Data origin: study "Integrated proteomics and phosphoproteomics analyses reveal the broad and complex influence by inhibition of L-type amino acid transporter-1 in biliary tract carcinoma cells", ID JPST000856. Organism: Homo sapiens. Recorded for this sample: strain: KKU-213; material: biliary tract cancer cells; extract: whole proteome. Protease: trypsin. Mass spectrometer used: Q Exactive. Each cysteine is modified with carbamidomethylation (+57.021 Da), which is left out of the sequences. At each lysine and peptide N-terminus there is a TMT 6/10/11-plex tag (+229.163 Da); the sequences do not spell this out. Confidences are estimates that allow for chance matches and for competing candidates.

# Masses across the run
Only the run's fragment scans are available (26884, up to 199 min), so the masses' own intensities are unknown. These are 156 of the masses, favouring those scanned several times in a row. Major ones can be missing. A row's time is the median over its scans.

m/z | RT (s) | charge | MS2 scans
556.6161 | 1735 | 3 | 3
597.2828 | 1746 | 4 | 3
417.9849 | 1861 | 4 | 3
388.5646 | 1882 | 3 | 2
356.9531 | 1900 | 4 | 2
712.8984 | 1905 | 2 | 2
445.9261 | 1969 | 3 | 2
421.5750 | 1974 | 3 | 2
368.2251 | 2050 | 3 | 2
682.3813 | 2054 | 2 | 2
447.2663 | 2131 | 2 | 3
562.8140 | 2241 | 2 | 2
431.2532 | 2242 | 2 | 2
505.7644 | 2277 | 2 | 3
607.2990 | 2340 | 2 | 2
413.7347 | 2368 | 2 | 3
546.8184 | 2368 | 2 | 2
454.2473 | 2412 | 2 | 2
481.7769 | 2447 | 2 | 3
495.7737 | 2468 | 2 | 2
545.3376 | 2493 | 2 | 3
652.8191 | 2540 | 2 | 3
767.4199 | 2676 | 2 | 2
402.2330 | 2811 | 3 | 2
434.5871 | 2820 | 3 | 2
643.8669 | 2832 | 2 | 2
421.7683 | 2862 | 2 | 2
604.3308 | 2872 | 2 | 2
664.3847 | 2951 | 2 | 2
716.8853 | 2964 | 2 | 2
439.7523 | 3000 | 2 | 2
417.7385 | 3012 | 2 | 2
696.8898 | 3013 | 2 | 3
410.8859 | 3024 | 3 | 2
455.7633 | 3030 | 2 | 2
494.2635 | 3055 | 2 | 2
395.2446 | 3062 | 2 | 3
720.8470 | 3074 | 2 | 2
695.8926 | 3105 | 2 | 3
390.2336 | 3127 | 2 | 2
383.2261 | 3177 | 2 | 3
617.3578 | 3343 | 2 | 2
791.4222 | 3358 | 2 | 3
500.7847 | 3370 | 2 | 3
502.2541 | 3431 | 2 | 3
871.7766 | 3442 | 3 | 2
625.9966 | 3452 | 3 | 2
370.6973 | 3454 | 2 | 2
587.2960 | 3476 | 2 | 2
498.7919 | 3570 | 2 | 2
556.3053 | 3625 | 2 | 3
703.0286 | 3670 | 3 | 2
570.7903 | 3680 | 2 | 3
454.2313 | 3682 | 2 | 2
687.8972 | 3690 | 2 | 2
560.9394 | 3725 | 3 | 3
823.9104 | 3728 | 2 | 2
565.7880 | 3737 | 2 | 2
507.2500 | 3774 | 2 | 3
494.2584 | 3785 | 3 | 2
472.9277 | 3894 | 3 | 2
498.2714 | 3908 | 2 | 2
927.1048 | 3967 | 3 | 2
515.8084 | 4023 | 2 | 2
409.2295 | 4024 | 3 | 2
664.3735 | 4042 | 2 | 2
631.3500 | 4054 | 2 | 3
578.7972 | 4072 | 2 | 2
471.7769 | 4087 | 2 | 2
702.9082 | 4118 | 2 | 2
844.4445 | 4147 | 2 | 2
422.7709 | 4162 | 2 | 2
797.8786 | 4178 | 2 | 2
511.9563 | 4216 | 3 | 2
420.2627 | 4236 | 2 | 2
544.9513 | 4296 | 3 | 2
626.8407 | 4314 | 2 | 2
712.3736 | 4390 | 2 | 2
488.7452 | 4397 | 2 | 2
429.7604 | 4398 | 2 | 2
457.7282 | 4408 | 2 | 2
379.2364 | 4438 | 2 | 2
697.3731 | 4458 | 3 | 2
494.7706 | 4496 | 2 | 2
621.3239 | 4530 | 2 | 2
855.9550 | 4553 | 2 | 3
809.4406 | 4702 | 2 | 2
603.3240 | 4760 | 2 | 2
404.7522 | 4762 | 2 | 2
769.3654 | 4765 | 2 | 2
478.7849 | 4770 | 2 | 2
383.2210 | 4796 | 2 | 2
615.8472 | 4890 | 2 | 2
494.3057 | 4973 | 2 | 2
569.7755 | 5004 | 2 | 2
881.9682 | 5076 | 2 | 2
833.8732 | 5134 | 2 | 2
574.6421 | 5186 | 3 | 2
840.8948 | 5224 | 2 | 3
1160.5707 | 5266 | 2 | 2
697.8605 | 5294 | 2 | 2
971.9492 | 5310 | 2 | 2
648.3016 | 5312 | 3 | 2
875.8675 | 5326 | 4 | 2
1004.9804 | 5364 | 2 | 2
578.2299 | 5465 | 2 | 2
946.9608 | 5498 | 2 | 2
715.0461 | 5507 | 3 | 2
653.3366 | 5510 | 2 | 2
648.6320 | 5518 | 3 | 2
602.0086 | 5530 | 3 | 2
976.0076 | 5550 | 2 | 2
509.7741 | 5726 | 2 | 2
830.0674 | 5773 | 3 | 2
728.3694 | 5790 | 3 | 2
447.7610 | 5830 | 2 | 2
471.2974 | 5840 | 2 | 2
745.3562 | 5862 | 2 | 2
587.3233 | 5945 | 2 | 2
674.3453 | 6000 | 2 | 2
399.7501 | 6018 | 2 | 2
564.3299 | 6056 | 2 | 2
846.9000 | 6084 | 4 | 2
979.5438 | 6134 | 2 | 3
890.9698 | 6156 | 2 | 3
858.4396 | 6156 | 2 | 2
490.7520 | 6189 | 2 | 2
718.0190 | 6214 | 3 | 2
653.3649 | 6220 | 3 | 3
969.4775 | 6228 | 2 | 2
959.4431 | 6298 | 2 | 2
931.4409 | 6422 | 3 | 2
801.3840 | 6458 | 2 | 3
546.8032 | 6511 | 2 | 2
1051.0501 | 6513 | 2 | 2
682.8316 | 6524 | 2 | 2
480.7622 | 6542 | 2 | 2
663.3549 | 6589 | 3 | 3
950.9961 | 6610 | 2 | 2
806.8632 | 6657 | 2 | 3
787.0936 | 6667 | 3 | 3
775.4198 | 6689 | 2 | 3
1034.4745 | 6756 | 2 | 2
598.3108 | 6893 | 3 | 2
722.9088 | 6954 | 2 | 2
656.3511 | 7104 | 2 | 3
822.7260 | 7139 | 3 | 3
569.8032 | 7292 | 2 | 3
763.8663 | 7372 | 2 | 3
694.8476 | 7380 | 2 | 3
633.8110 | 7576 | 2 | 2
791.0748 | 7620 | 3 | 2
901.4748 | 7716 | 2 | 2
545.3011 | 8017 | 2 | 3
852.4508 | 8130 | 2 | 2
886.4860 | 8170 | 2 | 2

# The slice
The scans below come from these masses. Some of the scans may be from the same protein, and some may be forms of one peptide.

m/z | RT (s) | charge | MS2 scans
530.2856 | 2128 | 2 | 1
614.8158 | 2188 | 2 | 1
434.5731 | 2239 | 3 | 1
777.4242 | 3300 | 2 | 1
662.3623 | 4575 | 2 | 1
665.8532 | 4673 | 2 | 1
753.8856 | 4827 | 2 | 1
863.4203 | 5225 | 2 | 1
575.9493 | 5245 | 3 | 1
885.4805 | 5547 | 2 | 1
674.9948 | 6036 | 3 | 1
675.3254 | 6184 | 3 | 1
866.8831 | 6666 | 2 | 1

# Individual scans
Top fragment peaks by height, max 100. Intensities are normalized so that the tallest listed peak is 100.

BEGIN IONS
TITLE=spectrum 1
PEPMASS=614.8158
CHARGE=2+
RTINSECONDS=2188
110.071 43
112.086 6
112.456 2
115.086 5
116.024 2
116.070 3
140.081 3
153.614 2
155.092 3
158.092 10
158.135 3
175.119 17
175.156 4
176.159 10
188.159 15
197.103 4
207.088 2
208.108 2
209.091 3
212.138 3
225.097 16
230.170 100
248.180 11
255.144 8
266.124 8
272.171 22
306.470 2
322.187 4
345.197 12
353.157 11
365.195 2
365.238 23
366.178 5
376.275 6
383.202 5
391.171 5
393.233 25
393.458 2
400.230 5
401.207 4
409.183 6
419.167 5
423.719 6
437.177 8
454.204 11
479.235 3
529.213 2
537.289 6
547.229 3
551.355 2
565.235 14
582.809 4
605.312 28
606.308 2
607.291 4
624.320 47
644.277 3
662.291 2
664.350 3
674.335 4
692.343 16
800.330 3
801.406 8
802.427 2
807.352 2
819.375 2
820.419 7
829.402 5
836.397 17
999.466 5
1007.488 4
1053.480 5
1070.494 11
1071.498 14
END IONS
Identified fragments: 110.071 immonium H, 112.086 immonium R-NH3, 158.092 y1-NH3, 175.119 y1, 197.103 int(SH-CO), 207.088 int(SH-H2O), 225.097 int(SH), 230.170 whole tag, 255.144 y2-NH3, 266.124 int(HQ), 272.171 y2, 353.157 int(SHQ), 365.238 a1, 383.202 y3-NH3, 393.233 b1, 400.230 y3, 437.177 int(PDSH), 479.235 b6(2+), 537.289 y4, 565.235 int(PDSHQ), 605.312 b3, 606.308 precursor-NH3(2+), 607.291 y5-NH3, 624.320 y5, 662.291 int(PDSHQP), 664.350 a4, 674.335 b4-H2O, 692.343 b4, 801.406 a5, 819.375 y7-NH3, 829.402 b5, 836.397 y7
Best candidate: YPDSHQPR - 99%
Source protein: HCLS1-associated protein X-1 (HAX1, O00165)

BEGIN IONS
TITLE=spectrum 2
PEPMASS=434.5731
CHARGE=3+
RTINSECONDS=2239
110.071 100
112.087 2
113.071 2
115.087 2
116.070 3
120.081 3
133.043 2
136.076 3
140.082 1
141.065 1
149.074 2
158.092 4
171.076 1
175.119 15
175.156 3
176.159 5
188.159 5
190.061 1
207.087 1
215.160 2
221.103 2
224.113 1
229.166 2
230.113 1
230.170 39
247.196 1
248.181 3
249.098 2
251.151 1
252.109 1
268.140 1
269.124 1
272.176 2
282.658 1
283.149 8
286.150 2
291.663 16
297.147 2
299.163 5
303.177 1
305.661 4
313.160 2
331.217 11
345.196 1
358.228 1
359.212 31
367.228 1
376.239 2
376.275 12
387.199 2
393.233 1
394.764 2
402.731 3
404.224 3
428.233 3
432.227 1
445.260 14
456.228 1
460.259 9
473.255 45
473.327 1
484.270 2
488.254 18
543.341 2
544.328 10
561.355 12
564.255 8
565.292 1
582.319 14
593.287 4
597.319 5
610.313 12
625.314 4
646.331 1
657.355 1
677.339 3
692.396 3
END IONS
Identified fragments: 110.071 immonium H, 224.113 int(NH-CO), 230.170 whole tag, 252.109 int(NH), 297.147 b3-NH3(2+), 305.661 b3(2+), 331.217 a1, 359.212 b1, 376.275 y1, 445.260 a2, 456.228 b2-NH3, 473.255 b2, 543.341 y3-H2O, 544.328 y3-NH3, 561.355 y3, 582.319 a3, 593.287 b3-NH3, 610.313 b3, 692.396 y4
Best candidate: ENHMQGK - 95%
Source protein: Kinesin-like protein KIF23 (KIF23, Q02241)
Apparently also in the isolation window: EEHLCTQR, 3+, precursor 434.55. Ions: 175.119 y1, 303.177 y2, 404.224 y3, 488.254 b2, 564.255 y4, 625.314 b3, 677.339 y5

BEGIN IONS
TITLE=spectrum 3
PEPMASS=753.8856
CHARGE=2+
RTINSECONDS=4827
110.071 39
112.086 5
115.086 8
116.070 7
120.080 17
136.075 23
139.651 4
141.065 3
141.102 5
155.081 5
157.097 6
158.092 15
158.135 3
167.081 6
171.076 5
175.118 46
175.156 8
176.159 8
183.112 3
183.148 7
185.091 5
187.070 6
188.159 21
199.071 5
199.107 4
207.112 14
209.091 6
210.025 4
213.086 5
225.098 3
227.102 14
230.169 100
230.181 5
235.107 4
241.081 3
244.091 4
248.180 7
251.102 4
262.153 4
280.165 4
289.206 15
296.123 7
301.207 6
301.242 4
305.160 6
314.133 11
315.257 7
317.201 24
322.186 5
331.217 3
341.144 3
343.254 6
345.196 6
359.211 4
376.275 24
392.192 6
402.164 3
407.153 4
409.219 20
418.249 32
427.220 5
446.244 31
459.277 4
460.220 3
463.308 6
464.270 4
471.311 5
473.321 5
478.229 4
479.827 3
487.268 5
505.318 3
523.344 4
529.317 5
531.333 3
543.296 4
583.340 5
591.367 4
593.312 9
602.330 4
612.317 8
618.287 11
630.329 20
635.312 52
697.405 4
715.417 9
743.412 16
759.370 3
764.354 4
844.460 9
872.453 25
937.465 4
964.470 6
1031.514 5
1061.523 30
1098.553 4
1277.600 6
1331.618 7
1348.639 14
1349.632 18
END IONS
Identified fragments: 112.086 immonium R-NH3, 120.080 immonium F, 158.092 y1-NH3, 175.118 y1, 230.169 whole tag, 289.206 a1, 296.123 int(EPS-H2O), 305.160 y2-NH3, 314.133 int(EPS), 317.201 b1, 322.186 y2, 392.192 y3-NH3, 409.219 y3, 418.249 a2, 427.220 int(EPSL), 446.244 b2, 543.296 b3, 602.330 a4, 612.317 b4-H2O, 618.287 y5-NH3, 630.329 b4, 635.312 y5, 715.417 a5, 743.412 b5, 764.354 y6, 844.460 a6, 872.453 b6, 964.470 y8, 1061.523 y9, 1098.553 b8
Best candidate: SEPSLEPESFR - 99%
Source protein: Palmitoyltransferase ZDHHC5 (ZDHHC5, Q9C0B5)

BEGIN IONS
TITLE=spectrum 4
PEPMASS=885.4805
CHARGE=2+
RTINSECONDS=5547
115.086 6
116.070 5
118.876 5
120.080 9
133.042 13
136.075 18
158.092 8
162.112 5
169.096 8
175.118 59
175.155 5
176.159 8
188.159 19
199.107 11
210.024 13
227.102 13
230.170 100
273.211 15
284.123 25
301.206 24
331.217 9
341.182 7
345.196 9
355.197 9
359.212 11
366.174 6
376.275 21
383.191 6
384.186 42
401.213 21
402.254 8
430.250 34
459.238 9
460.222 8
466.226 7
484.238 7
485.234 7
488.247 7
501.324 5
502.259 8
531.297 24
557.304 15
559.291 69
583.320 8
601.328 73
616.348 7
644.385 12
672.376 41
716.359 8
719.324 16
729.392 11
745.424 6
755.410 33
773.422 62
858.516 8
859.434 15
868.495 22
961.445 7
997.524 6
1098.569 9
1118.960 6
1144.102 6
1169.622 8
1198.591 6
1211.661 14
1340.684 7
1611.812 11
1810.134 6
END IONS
Identified fragments: 158.092 y1-NH3, 169.096 int(PA), 175.118 y1, 199.107 int(TP), 227.102 int(PE), 230.170 whole tag, 273.211 a1, 284.123 int(PAD), 301.206 b1, 383.191 int(PADV), 384.186 y3-NH3, 401.213 y3, 402.254 a2, 430.250 b2, 484.238 int(PADVT), 485.234 y4-NH3, 502.259 y4, 531.297 a3, 559.291 b3, 583.320 y5-H2O, 601.328 y5, 672.376 b4, 716.359 y6, 745.424 a5, 755.410 b5-H2O, 773.422 b5, 868.495 b6-H2O, 997.524 y9, 1098.569 y10, 1169.622 b9, 1211.661 y11
Best candidate: AEEITIPADVTPER - 99%
Source protein: Mitochondrial Rho GTPase 1 (RHOT1, Q8IXI2)

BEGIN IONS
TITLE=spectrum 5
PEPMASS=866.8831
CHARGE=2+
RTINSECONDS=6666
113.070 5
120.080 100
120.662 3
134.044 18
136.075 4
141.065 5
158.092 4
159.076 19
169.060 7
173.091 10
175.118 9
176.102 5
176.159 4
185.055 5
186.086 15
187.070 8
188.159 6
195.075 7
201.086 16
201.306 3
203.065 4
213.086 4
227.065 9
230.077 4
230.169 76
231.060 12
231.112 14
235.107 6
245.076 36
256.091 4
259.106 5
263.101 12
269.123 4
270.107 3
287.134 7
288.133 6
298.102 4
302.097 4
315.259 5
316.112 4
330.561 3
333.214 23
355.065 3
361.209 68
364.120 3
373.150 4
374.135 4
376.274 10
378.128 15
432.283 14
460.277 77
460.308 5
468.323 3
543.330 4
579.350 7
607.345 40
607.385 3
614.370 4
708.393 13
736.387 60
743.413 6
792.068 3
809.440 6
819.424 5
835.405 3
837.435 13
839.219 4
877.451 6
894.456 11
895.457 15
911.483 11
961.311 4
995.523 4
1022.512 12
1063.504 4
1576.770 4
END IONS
Identified fragments: 120.080 immonium F, 134.044 y1, 141.065 int(TG-H2O), 158.092 int(GQ-CO), 159.076 int(TG), 173.091 int(AE-CO), 186.086 int(GQ), 187.070 int(DA), 201.086 int(AE), 203.065 int(DD-CO), 230.169 whole tag, 231.060 int(DD), 235.107 int(FD-CO), 245.076 y2-H2O, 263.101 int(FD), 269.123 int(TGQ-H2O), 287.134 int(TGQ), 302.097 int(DDA), 316.112 y3-H2O, 333.214 a1, 361.209 b1, 378.128 int(FDD), 432.283 a2, 460.277 b2, 579.350 a3, 607.345 b3, 708.393 a4, 736.387 b4, 809.440 a5, 819.424 b5-H2O, 837.435 b5, 894.456 b6, 1022.512 b7
Best candidate: MVFETGQFDDAED - 99%
Source protein: Coordinator of PRMT5 and differentiation stimulator (COPRS, Q9NQ92)

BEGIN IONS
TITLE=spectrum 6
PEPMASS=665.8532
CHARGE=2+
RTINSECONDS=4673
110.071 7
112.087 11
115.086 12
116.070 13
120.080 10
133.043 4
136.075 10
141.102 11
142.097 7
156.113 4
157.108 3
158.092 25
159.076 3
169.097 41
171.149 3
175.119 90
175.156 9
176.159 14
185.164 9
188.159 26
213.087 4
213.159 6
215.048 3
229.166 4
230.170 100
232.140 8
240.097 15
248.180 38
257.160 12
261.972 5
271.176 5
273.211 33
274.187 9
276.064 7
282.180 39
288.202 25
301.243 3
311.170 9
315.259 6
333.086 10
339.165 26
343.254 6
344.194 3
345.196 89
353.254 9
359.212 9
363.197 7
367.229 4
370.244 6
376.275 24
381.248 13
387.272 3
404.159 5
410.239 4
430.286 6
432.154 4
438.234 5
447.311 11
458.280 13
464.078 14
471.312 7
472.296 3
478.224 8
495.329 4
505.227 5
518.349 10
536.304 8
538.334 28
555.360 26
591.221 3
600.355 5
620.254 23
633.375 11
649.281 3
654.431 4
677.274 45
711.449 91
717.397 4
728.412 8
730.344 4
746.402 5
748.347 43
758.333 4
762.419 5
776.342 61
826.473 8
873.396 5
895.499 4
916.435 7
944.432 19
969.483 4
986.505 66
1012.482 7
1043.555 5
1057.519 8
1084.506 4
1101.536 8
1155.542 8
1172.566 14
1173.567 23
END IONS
Identified fragments: 112.087 immonium R-NH3, 133.043 immonium C(cam), 141.102 int(PA-CO), 157.108 y1-H2O, 158.092 y1-NH3, 169.097 int(PA), 175.119 y1, 185.164 int(LV-CO), 213.159 int(LV), 230.170 whole tag, 257.160 y2-NH3, 274.187 y2, 276.064 int(CD), 282.180 int(PAL), 333.086 int(CDG), 345.196 b1, 370.244 y3-NH3, 381.248 int(VPAL), 387.272 y3, 432.154 int(CDGV), 505.227 b2, 538.334 y5-NH3, 555.360 y5, 620.254 b3, 649.281 a4, 654.431 y6, 677.274 b4, 711.449 y7, 748.347 a5, 758.333 b5-H2O, 776.342 b5, 826.473 y8, 873.396 b6, 916.435 a7, 944.432 b7, 969.483 y9-NH3, 986.505 y9, 1057.519 b8
Best candidate: N(deam)CDGVPALVR - 99%
Source protein: Catenin delta-1 (CTNND1, O60716)

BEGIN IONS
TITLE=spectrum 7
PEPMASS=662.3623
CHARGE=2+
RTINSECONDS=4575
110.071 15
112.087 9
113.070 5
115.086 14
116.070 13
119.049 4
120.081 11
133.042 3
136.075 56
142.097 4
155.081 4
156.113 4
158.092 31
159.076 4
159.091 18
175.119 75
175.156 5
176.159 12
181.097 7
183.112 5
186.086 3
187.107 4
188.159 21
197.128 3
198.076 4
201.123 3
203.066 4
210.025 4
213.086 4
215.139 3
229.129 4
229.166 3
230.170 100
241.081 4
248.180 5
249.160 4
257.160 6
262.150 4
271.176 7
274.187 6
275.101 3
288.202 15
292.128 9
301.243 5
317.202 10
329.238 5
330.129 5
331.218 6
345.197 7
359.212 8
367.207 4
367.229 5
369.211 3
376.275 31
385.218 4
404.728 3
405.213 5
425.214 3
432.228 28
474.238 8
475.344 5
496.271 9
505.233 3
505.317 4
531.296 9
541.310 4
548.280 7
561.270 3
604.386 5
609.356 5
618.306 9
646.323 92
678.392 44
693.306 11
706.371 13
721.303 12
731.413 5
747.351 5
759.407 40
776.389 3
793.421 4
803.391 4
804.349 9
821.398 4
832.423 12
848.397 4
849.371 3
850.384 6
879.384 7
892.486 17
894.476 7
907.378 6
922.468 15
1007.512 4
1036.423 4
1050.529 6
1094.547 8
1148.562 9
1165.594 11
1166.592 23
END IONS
Identified fragments: 112.087 immonium R-NH3, 136.075 immonium Y, 158.092 y1-NH3, 175.119 y1, 230.170 whole tag, 257.160 y2-NH3, 274.187 y2, 292.128 int(YQ), 317.202 b1, 330.129 int(DVD), 385.218 y3-NH3, 405.213 int(LYQ), 432.228 b2, 531.296 b3, 548.280 y4-NH3, 646.323 b4, 678.392 y5, 731.413 a5, 759.407 b5, 776.389 y6-NH3, 793.421 y6, 892.486 y7, 894.476 a6, 922.468 b6, 1007.512 y8, 1050.529 b7
Best candidate: SDVDLYQVR - 99%
Source protein: 26S proteasome non-ATPase regulatory subunit 9 (PSMD9, O00233)

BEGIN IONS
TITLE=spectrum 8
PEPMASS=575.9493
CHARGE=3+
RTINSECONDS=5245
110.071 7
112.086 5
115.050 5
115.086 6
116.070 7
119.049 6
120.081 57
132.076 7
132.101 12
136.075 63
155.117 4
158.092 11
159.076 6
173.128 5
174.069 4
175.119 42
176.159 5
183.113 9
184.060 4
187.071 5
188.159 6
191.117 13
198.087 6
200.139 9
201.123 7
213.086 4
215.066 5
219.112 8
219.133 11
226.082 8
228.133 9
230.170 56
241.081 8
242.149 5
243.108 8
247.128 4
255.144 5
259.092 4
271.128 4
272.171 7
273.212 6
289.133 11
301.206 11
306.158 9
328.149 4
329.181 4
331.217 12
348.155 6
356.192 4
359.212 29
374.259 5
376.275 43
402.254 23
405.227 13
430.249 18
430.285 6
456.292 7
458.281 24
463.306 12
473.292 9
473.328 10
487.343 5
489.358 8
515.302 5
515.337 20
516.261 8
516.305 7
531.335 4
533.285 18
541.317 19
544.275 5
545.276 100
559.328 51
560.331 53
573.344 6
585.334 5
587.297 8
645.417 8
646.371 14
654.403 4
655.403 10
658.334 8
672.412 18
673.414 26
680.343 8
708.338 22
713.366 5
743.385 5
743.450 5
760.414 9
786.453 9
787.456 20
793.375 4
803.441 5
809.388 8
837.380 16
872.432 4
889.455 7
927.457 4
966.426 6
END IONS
Identified fragments: 112.086 immonium R-NH3, 136.075 immonium Y, 158.092 y1-NH3, 175.119 y1, 230.170 whole tag, 273.212 a1, 289.133 y2-NH3, 301.206 b1, 306.158 y2, 356.192 int(NLQ), 402.254 a2, 405.227 y3, 430.249 b2, 516.261 y4-NH3, 533.285 y4, 545.276 b3, 646.371 y5, 680.343 a4, 708.338 b4, 743.385 y6-NH3, 760.414 y6, 809.388 a5, 837.380 b5, 872.432 y7-NH3, 889.455 y7, 966.426 b6
Best candidate: AEDYEENLQVMR - 99%
Source protein: Kinesin-like protein KIF23 (KIF23, Q02241)

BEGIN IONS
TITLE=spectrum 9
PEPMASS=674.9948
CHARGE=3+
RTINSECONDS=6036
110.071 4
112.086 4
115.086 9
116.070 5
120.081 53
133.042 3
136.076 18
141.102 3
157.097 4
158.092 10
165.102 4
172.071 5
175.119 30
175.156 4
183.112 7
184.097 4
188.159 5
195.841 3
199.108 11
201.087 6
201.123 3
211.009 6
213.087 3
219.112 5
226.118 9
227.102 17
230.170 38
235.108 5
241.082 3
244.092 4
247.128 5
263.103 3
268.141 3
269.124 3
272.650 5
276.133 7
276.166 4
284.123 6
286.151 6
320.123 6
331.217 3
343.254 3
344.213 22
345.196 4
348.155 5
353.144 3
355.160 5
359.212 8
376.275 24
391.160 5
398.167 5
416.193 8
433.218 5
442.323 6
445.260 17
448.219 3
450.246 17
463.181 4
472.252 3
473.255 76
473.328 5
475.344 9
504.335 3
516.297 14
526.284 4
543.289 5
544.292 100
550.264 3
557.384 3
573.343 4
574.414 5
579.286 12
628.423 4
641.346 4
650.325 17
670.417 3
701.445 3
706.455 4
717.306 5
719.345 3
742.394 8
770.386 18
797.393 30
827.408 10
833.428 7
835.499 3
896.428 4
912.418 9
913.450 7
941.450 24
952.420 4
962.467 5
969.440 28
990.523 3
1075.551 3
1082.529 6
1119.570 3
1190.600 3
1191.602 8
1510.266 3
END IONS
Identified fragments: 112.086 immonium R-NH3, 120.081 immonium F, 158.092 y1-NH3, 172.071 int(GN), 175.119 y1, 199.108 int(PE-CO), 201.087 int(EA), 219.112 int(FA), 227.102 int(PE), 230.170 whole tag, 235.108 int(DF-CO), 263.103 int(DF), 276.133 int(FQ), 284.123 int(PEG), 286.151 y2-NH3, 320.123 int(GDF), 344.213 b1, 348.155 int(FAE), 355.160 int(APEG), 391.160 int(GDFA), 398.167 int(PEGN), 433.218 y3-NH3, 445.260 a2, 450.246 y3, 463.181 int(DFAE), 473.255 b2, 516.297 a3, 526.284 b3-H2O, 544.292 b3, 579.286 y4, 641.346 b4, 650.325 y5, 742.394 a5, 770.386 b5, 797.393 y6, 827.408 b6, 912.418 y7, 913.450 a7, 941.450 b7, 952.420 y8-NH3, 969.440 y8, 1082.529 y9
Best candidate: NEAPEGNLGDFAEFQR - 99%
Source protein: General transcription factor 3C polypeptide 4 (GTF3C4, Q9UKN8)

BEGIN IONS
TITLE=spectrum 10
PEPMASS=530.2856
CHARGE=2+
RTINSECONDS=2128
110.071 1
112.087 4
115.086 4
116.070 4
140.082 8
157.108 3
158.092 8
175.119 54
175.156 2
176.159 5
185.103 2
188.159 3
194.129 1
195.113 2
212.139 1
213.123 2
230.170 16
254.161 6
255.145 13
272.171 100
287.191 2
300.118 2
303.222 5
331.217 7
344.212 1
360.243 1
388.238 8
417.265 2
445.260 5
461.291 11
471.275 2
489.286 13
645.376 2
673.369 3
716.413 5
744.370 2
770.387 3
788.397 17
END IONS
Identified fragments: 112.087 immonium R-NH3, 157.108 y1-H2O, 158.092 y1-NH3, 175.119 y1, 230.170 whole tag, 254.161 y2-H2O, 255.145 y2-NH3, 272.171 y2, 300.118 int(PSD), 303.222 a1, 331.217 b1, 360.243 a2, 388.238 b2, 461.291 a3, 471.275 b3-H2O, 489.286 b3, 645.376 a5, 673.369 b5, 770.387 b6-H2O, 788.397 b6
Best candidate: TGTPSDPR - 99%
Source protein: Catenin delta-1 (CTNND1, O60716)

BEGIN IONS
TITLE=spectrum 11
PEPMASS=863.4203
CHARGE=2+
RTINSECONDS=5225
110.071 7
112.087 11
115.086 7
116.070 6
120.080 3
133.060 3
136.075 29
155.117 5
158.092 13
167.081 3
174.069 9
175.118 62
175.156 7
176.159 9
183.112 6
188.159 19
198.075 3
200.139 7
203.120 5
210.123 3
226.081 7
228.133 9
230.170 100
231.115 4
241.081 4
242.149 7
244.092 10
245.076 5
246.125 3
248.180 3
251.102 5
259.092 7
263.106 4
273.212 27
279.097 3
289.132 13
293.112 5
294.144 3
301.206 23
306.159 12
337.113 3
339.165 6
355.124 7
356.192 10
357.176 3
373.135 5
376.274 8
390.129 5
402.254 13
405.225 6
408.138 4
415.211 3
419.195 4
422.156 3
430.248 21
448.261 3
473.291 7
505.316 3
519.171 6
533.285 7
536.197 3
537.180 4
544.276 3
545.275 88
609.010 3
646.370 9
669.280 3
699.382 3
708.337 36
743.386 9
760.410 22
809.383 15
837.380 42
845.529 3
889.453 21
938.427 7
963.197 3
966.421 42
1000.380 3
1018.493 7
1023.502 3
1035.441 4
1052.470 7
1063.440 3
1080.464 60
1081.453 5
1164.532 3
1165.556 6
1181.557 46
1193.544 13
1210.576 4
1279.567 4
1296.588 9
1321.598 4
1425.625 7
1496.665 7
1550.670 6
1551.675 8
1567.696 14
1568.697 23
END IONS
Same neutral mass as scan 8, in a different charge state and at about the same time. Recurring here: scan 8's b6, y1, y2, y3, y4, y5, y6 and y7.
Identified fragments: 112.087 immonium R-NH3, 136.075 immonium Y, 158.092 y1-NH3, 175.118 y1, 200.139 int(NL-CO), 203.120 int(VM-CO), 226.081 int(EN-H2O), 228.133 int(NL), 230.170 whole tag, 231.115 int(VM), 241.081 int(EE-H2O), 242.149 int(LQ), 244.092 int(EN), 245.076 int(ED), 251.102 int(DY-CO), 259.092 int(EE), 273.212 a1, 279.097 int(DY), 289.132 y2-NH3, 293.112 int(YE), 301.206 b1, 306.159 y2, 339.165 int(ENL-H2O), 355.124 int(EEN-H2O), 356.192 int(NLQ), 357.176 int(ENL), 373.135 int(EEN), 390.129 int(EDY-H2O), 402.254 a2, 405.225 y3, 408.138 int(EDY), 422.156 int(YEE), 430.248 b2, 533.285 y4, 536.197 int(YEEN), 537.180 int(EDYE), 545.275 b3, 646.370 y5, 708.337 b4, 743.386 y6-NH3, 760.410 y6, 809.383 a5, 837.380 b5, 889.453 y7, 938.427 a6, 966.421 b6, 1018.493 y8, 1052.470 a7, 1063.440 b7-NH3, 1080.464 b7, 1164.532 y9-NH3, 1165.556 a8, 1181.557 y9, 1193.544 b8, 1279.567 y10-NH3, 1296.588 y10, 1321.598 b9, 1425.625 y11
Best candidate: AEDYEENLQVMR - 99%
Source protein: Kinesin-like protein KIF23 (KIF23, Q02241)

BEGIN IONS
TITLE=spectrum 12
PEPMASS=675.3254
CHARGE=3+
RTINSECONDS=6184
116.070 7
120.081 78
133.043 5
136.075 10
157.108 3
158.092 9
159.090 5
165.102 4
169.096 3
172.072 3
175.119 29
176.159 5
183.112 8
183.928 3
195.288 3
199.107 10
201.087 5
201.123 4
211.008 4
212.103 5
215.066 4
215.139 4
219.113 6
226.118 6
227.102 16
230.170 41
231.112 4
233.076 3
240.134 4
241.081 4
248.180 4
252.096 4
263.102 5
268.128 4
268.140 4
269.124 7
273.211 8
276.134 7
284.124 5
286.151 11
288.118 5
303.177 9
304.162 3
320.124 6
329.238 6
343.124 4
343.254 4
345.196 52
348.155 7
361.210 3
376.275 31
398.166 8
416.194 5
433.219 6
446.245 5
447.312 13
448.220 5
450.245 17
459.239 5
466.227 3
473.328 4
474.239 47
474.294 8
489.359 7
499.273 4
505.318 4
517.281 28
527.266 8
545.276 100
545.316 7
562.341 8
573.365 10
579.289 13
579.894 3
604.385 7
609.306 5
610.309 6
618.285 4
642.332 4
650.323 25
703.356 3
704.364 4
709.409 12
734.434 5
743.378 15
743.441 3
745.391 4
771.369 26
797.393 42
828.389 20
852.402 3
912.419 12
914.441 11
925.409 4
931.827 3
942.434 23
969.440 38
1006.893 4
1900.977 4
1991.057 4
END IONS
Against scan 9, this peptide measures about 0.99 Da heavier. The peaks in common include that scan's y1, y3, y4, y5, y6, y7 and y8. Shifted by that mass: that scan's b1 to 345.196, b2 to 474.239, b3 to 545.276, b4 to 642.332, b5 to 771.369.
Identified fragments: 120.081 immonium F, 157.108 y1-H2O, 158.092 y1-NH3, 169.096 int(AP), 172.072 int(GN), 175.119 y1, 199.107 int(PE-CO), 201.087 int(EA), 219.113 int(FA), 227.102 int(PE), 230.170 whole tag, 263.102 int(DF), 276.134 int(FQ), 284.124 int(PEG), 286.151 y2-NH3, 303.177 y2, 320.124 int(GDF), 345.196 b1, 348.155 int(FAE), 398.166 int(PEGN), 433.219 y3-NH3, 446.245 a2, 450.245 y3, 474.239 b2, 517.281 a3, 527.266 b3-H2O, 545.276 b3, 579.289 y4, 642.332 b4, 650.323 y5, 743.378 a5, 771.369 b5, 797.393 y6, 828.389 b6, 912.419 y7, 914.441 a7, 925.409 b7-NH3, 942.434 b7, 969.440 y8
Best candidate: N(deam)EAPEGNLGDFAEFQR - 99%
Source protein: General transcription factor 3C polypeptide 4 (GTF3C4, Q9UKN8)

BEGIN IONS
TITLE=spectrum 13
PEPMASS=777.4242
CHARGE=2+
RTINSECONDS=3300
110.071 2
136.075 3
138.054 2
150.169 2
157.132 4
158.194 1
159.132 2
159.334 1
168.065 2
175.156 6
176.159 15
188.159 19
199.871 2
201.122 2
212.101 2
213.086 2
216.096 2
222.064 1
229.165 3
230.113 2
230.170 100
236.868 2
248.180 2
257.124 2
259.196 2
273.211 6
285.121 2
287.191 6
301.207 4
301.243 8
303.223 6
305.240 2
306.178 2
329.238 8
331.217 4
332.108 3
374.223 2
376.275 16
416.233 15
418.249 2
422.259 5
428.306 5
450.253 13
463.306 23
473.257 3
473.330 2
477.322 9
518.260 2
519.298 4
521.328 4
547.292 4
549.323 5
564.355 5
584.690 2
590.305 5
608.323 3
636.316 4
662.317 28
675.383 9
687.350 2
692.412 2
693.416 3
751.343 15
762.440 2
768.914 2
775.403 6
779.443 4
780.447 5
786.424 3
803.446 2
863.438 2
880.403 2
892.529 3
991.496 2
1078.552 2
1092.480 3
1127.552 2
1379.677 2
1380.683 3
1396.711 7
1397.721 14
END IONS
Identified fragments: 230.170 whole tag, 303.223 a1, 331.217 b1, 332.108 int(SED), 376.275 y1, 418.249 b2, 463.306 y2, 519.298 a3, 547.292 b3, 564.355 y3, 662.317 b4, 675.383 y4-NH3, 692.412 y4, 768.914 precursor-NH3(2+), 775.403 b5, 779.443 y5, 892.529 y6
Best candidate: TSEDISQTSK - 99%
Source protein: Actin-binding LIM protein 3 (ABLIM3, O94929)

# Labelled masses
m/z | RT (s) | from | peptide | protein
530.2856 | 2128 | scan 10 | TGTPSDPR | CTNND1
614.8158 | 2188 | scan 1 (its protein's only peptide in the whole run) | YPDSHQPR | HAX1 (rests on one peptide)
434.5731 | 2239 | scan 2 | ENHMQGK | KIF23
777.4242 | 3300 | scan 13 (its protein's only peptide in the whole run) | TSEDISQTSK | ABLIM3 (rests on one peptide)
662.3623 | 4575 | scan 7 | SDVDLYQVR | PSMD9
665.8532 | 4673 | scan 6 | N(deam)CDGVPALVR | CTNND1
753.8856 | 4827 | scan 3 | SEPSLEPESFR | ZDHHC5
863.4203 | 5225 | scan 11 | AEDYEENLQVMR | KIF23
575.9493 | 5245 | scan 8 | AEDYEENLQVMR | KIF23
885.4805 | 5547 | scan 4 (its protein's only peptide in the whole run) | AEEITIPADVTPER | RHOT1 (rests on one peptide)
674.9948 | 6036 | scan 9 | NEAPEGNLGDFAEFQR | GTF3C4
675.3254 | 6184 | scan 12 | N(deam)EAPEGNLGDFAEFQR | GTF3C4
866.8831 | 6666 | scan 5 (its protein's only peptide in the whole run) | MVFETGQFDDAED | COPRS (rests on one peptide)

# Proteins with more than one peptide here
- Scans 2, 8 and 11: 2 peptides of Kinesin-like protein KIF23 (KIF23, Q02241). These scans cover residues 417-428 and 537-543 of its 960 residues.
- Scans 6 and 10: 2 peptides of Catenin delta-1 (CTNND1, O60716). These scans cover residues 308-315 and 449-458 of its 968 residues.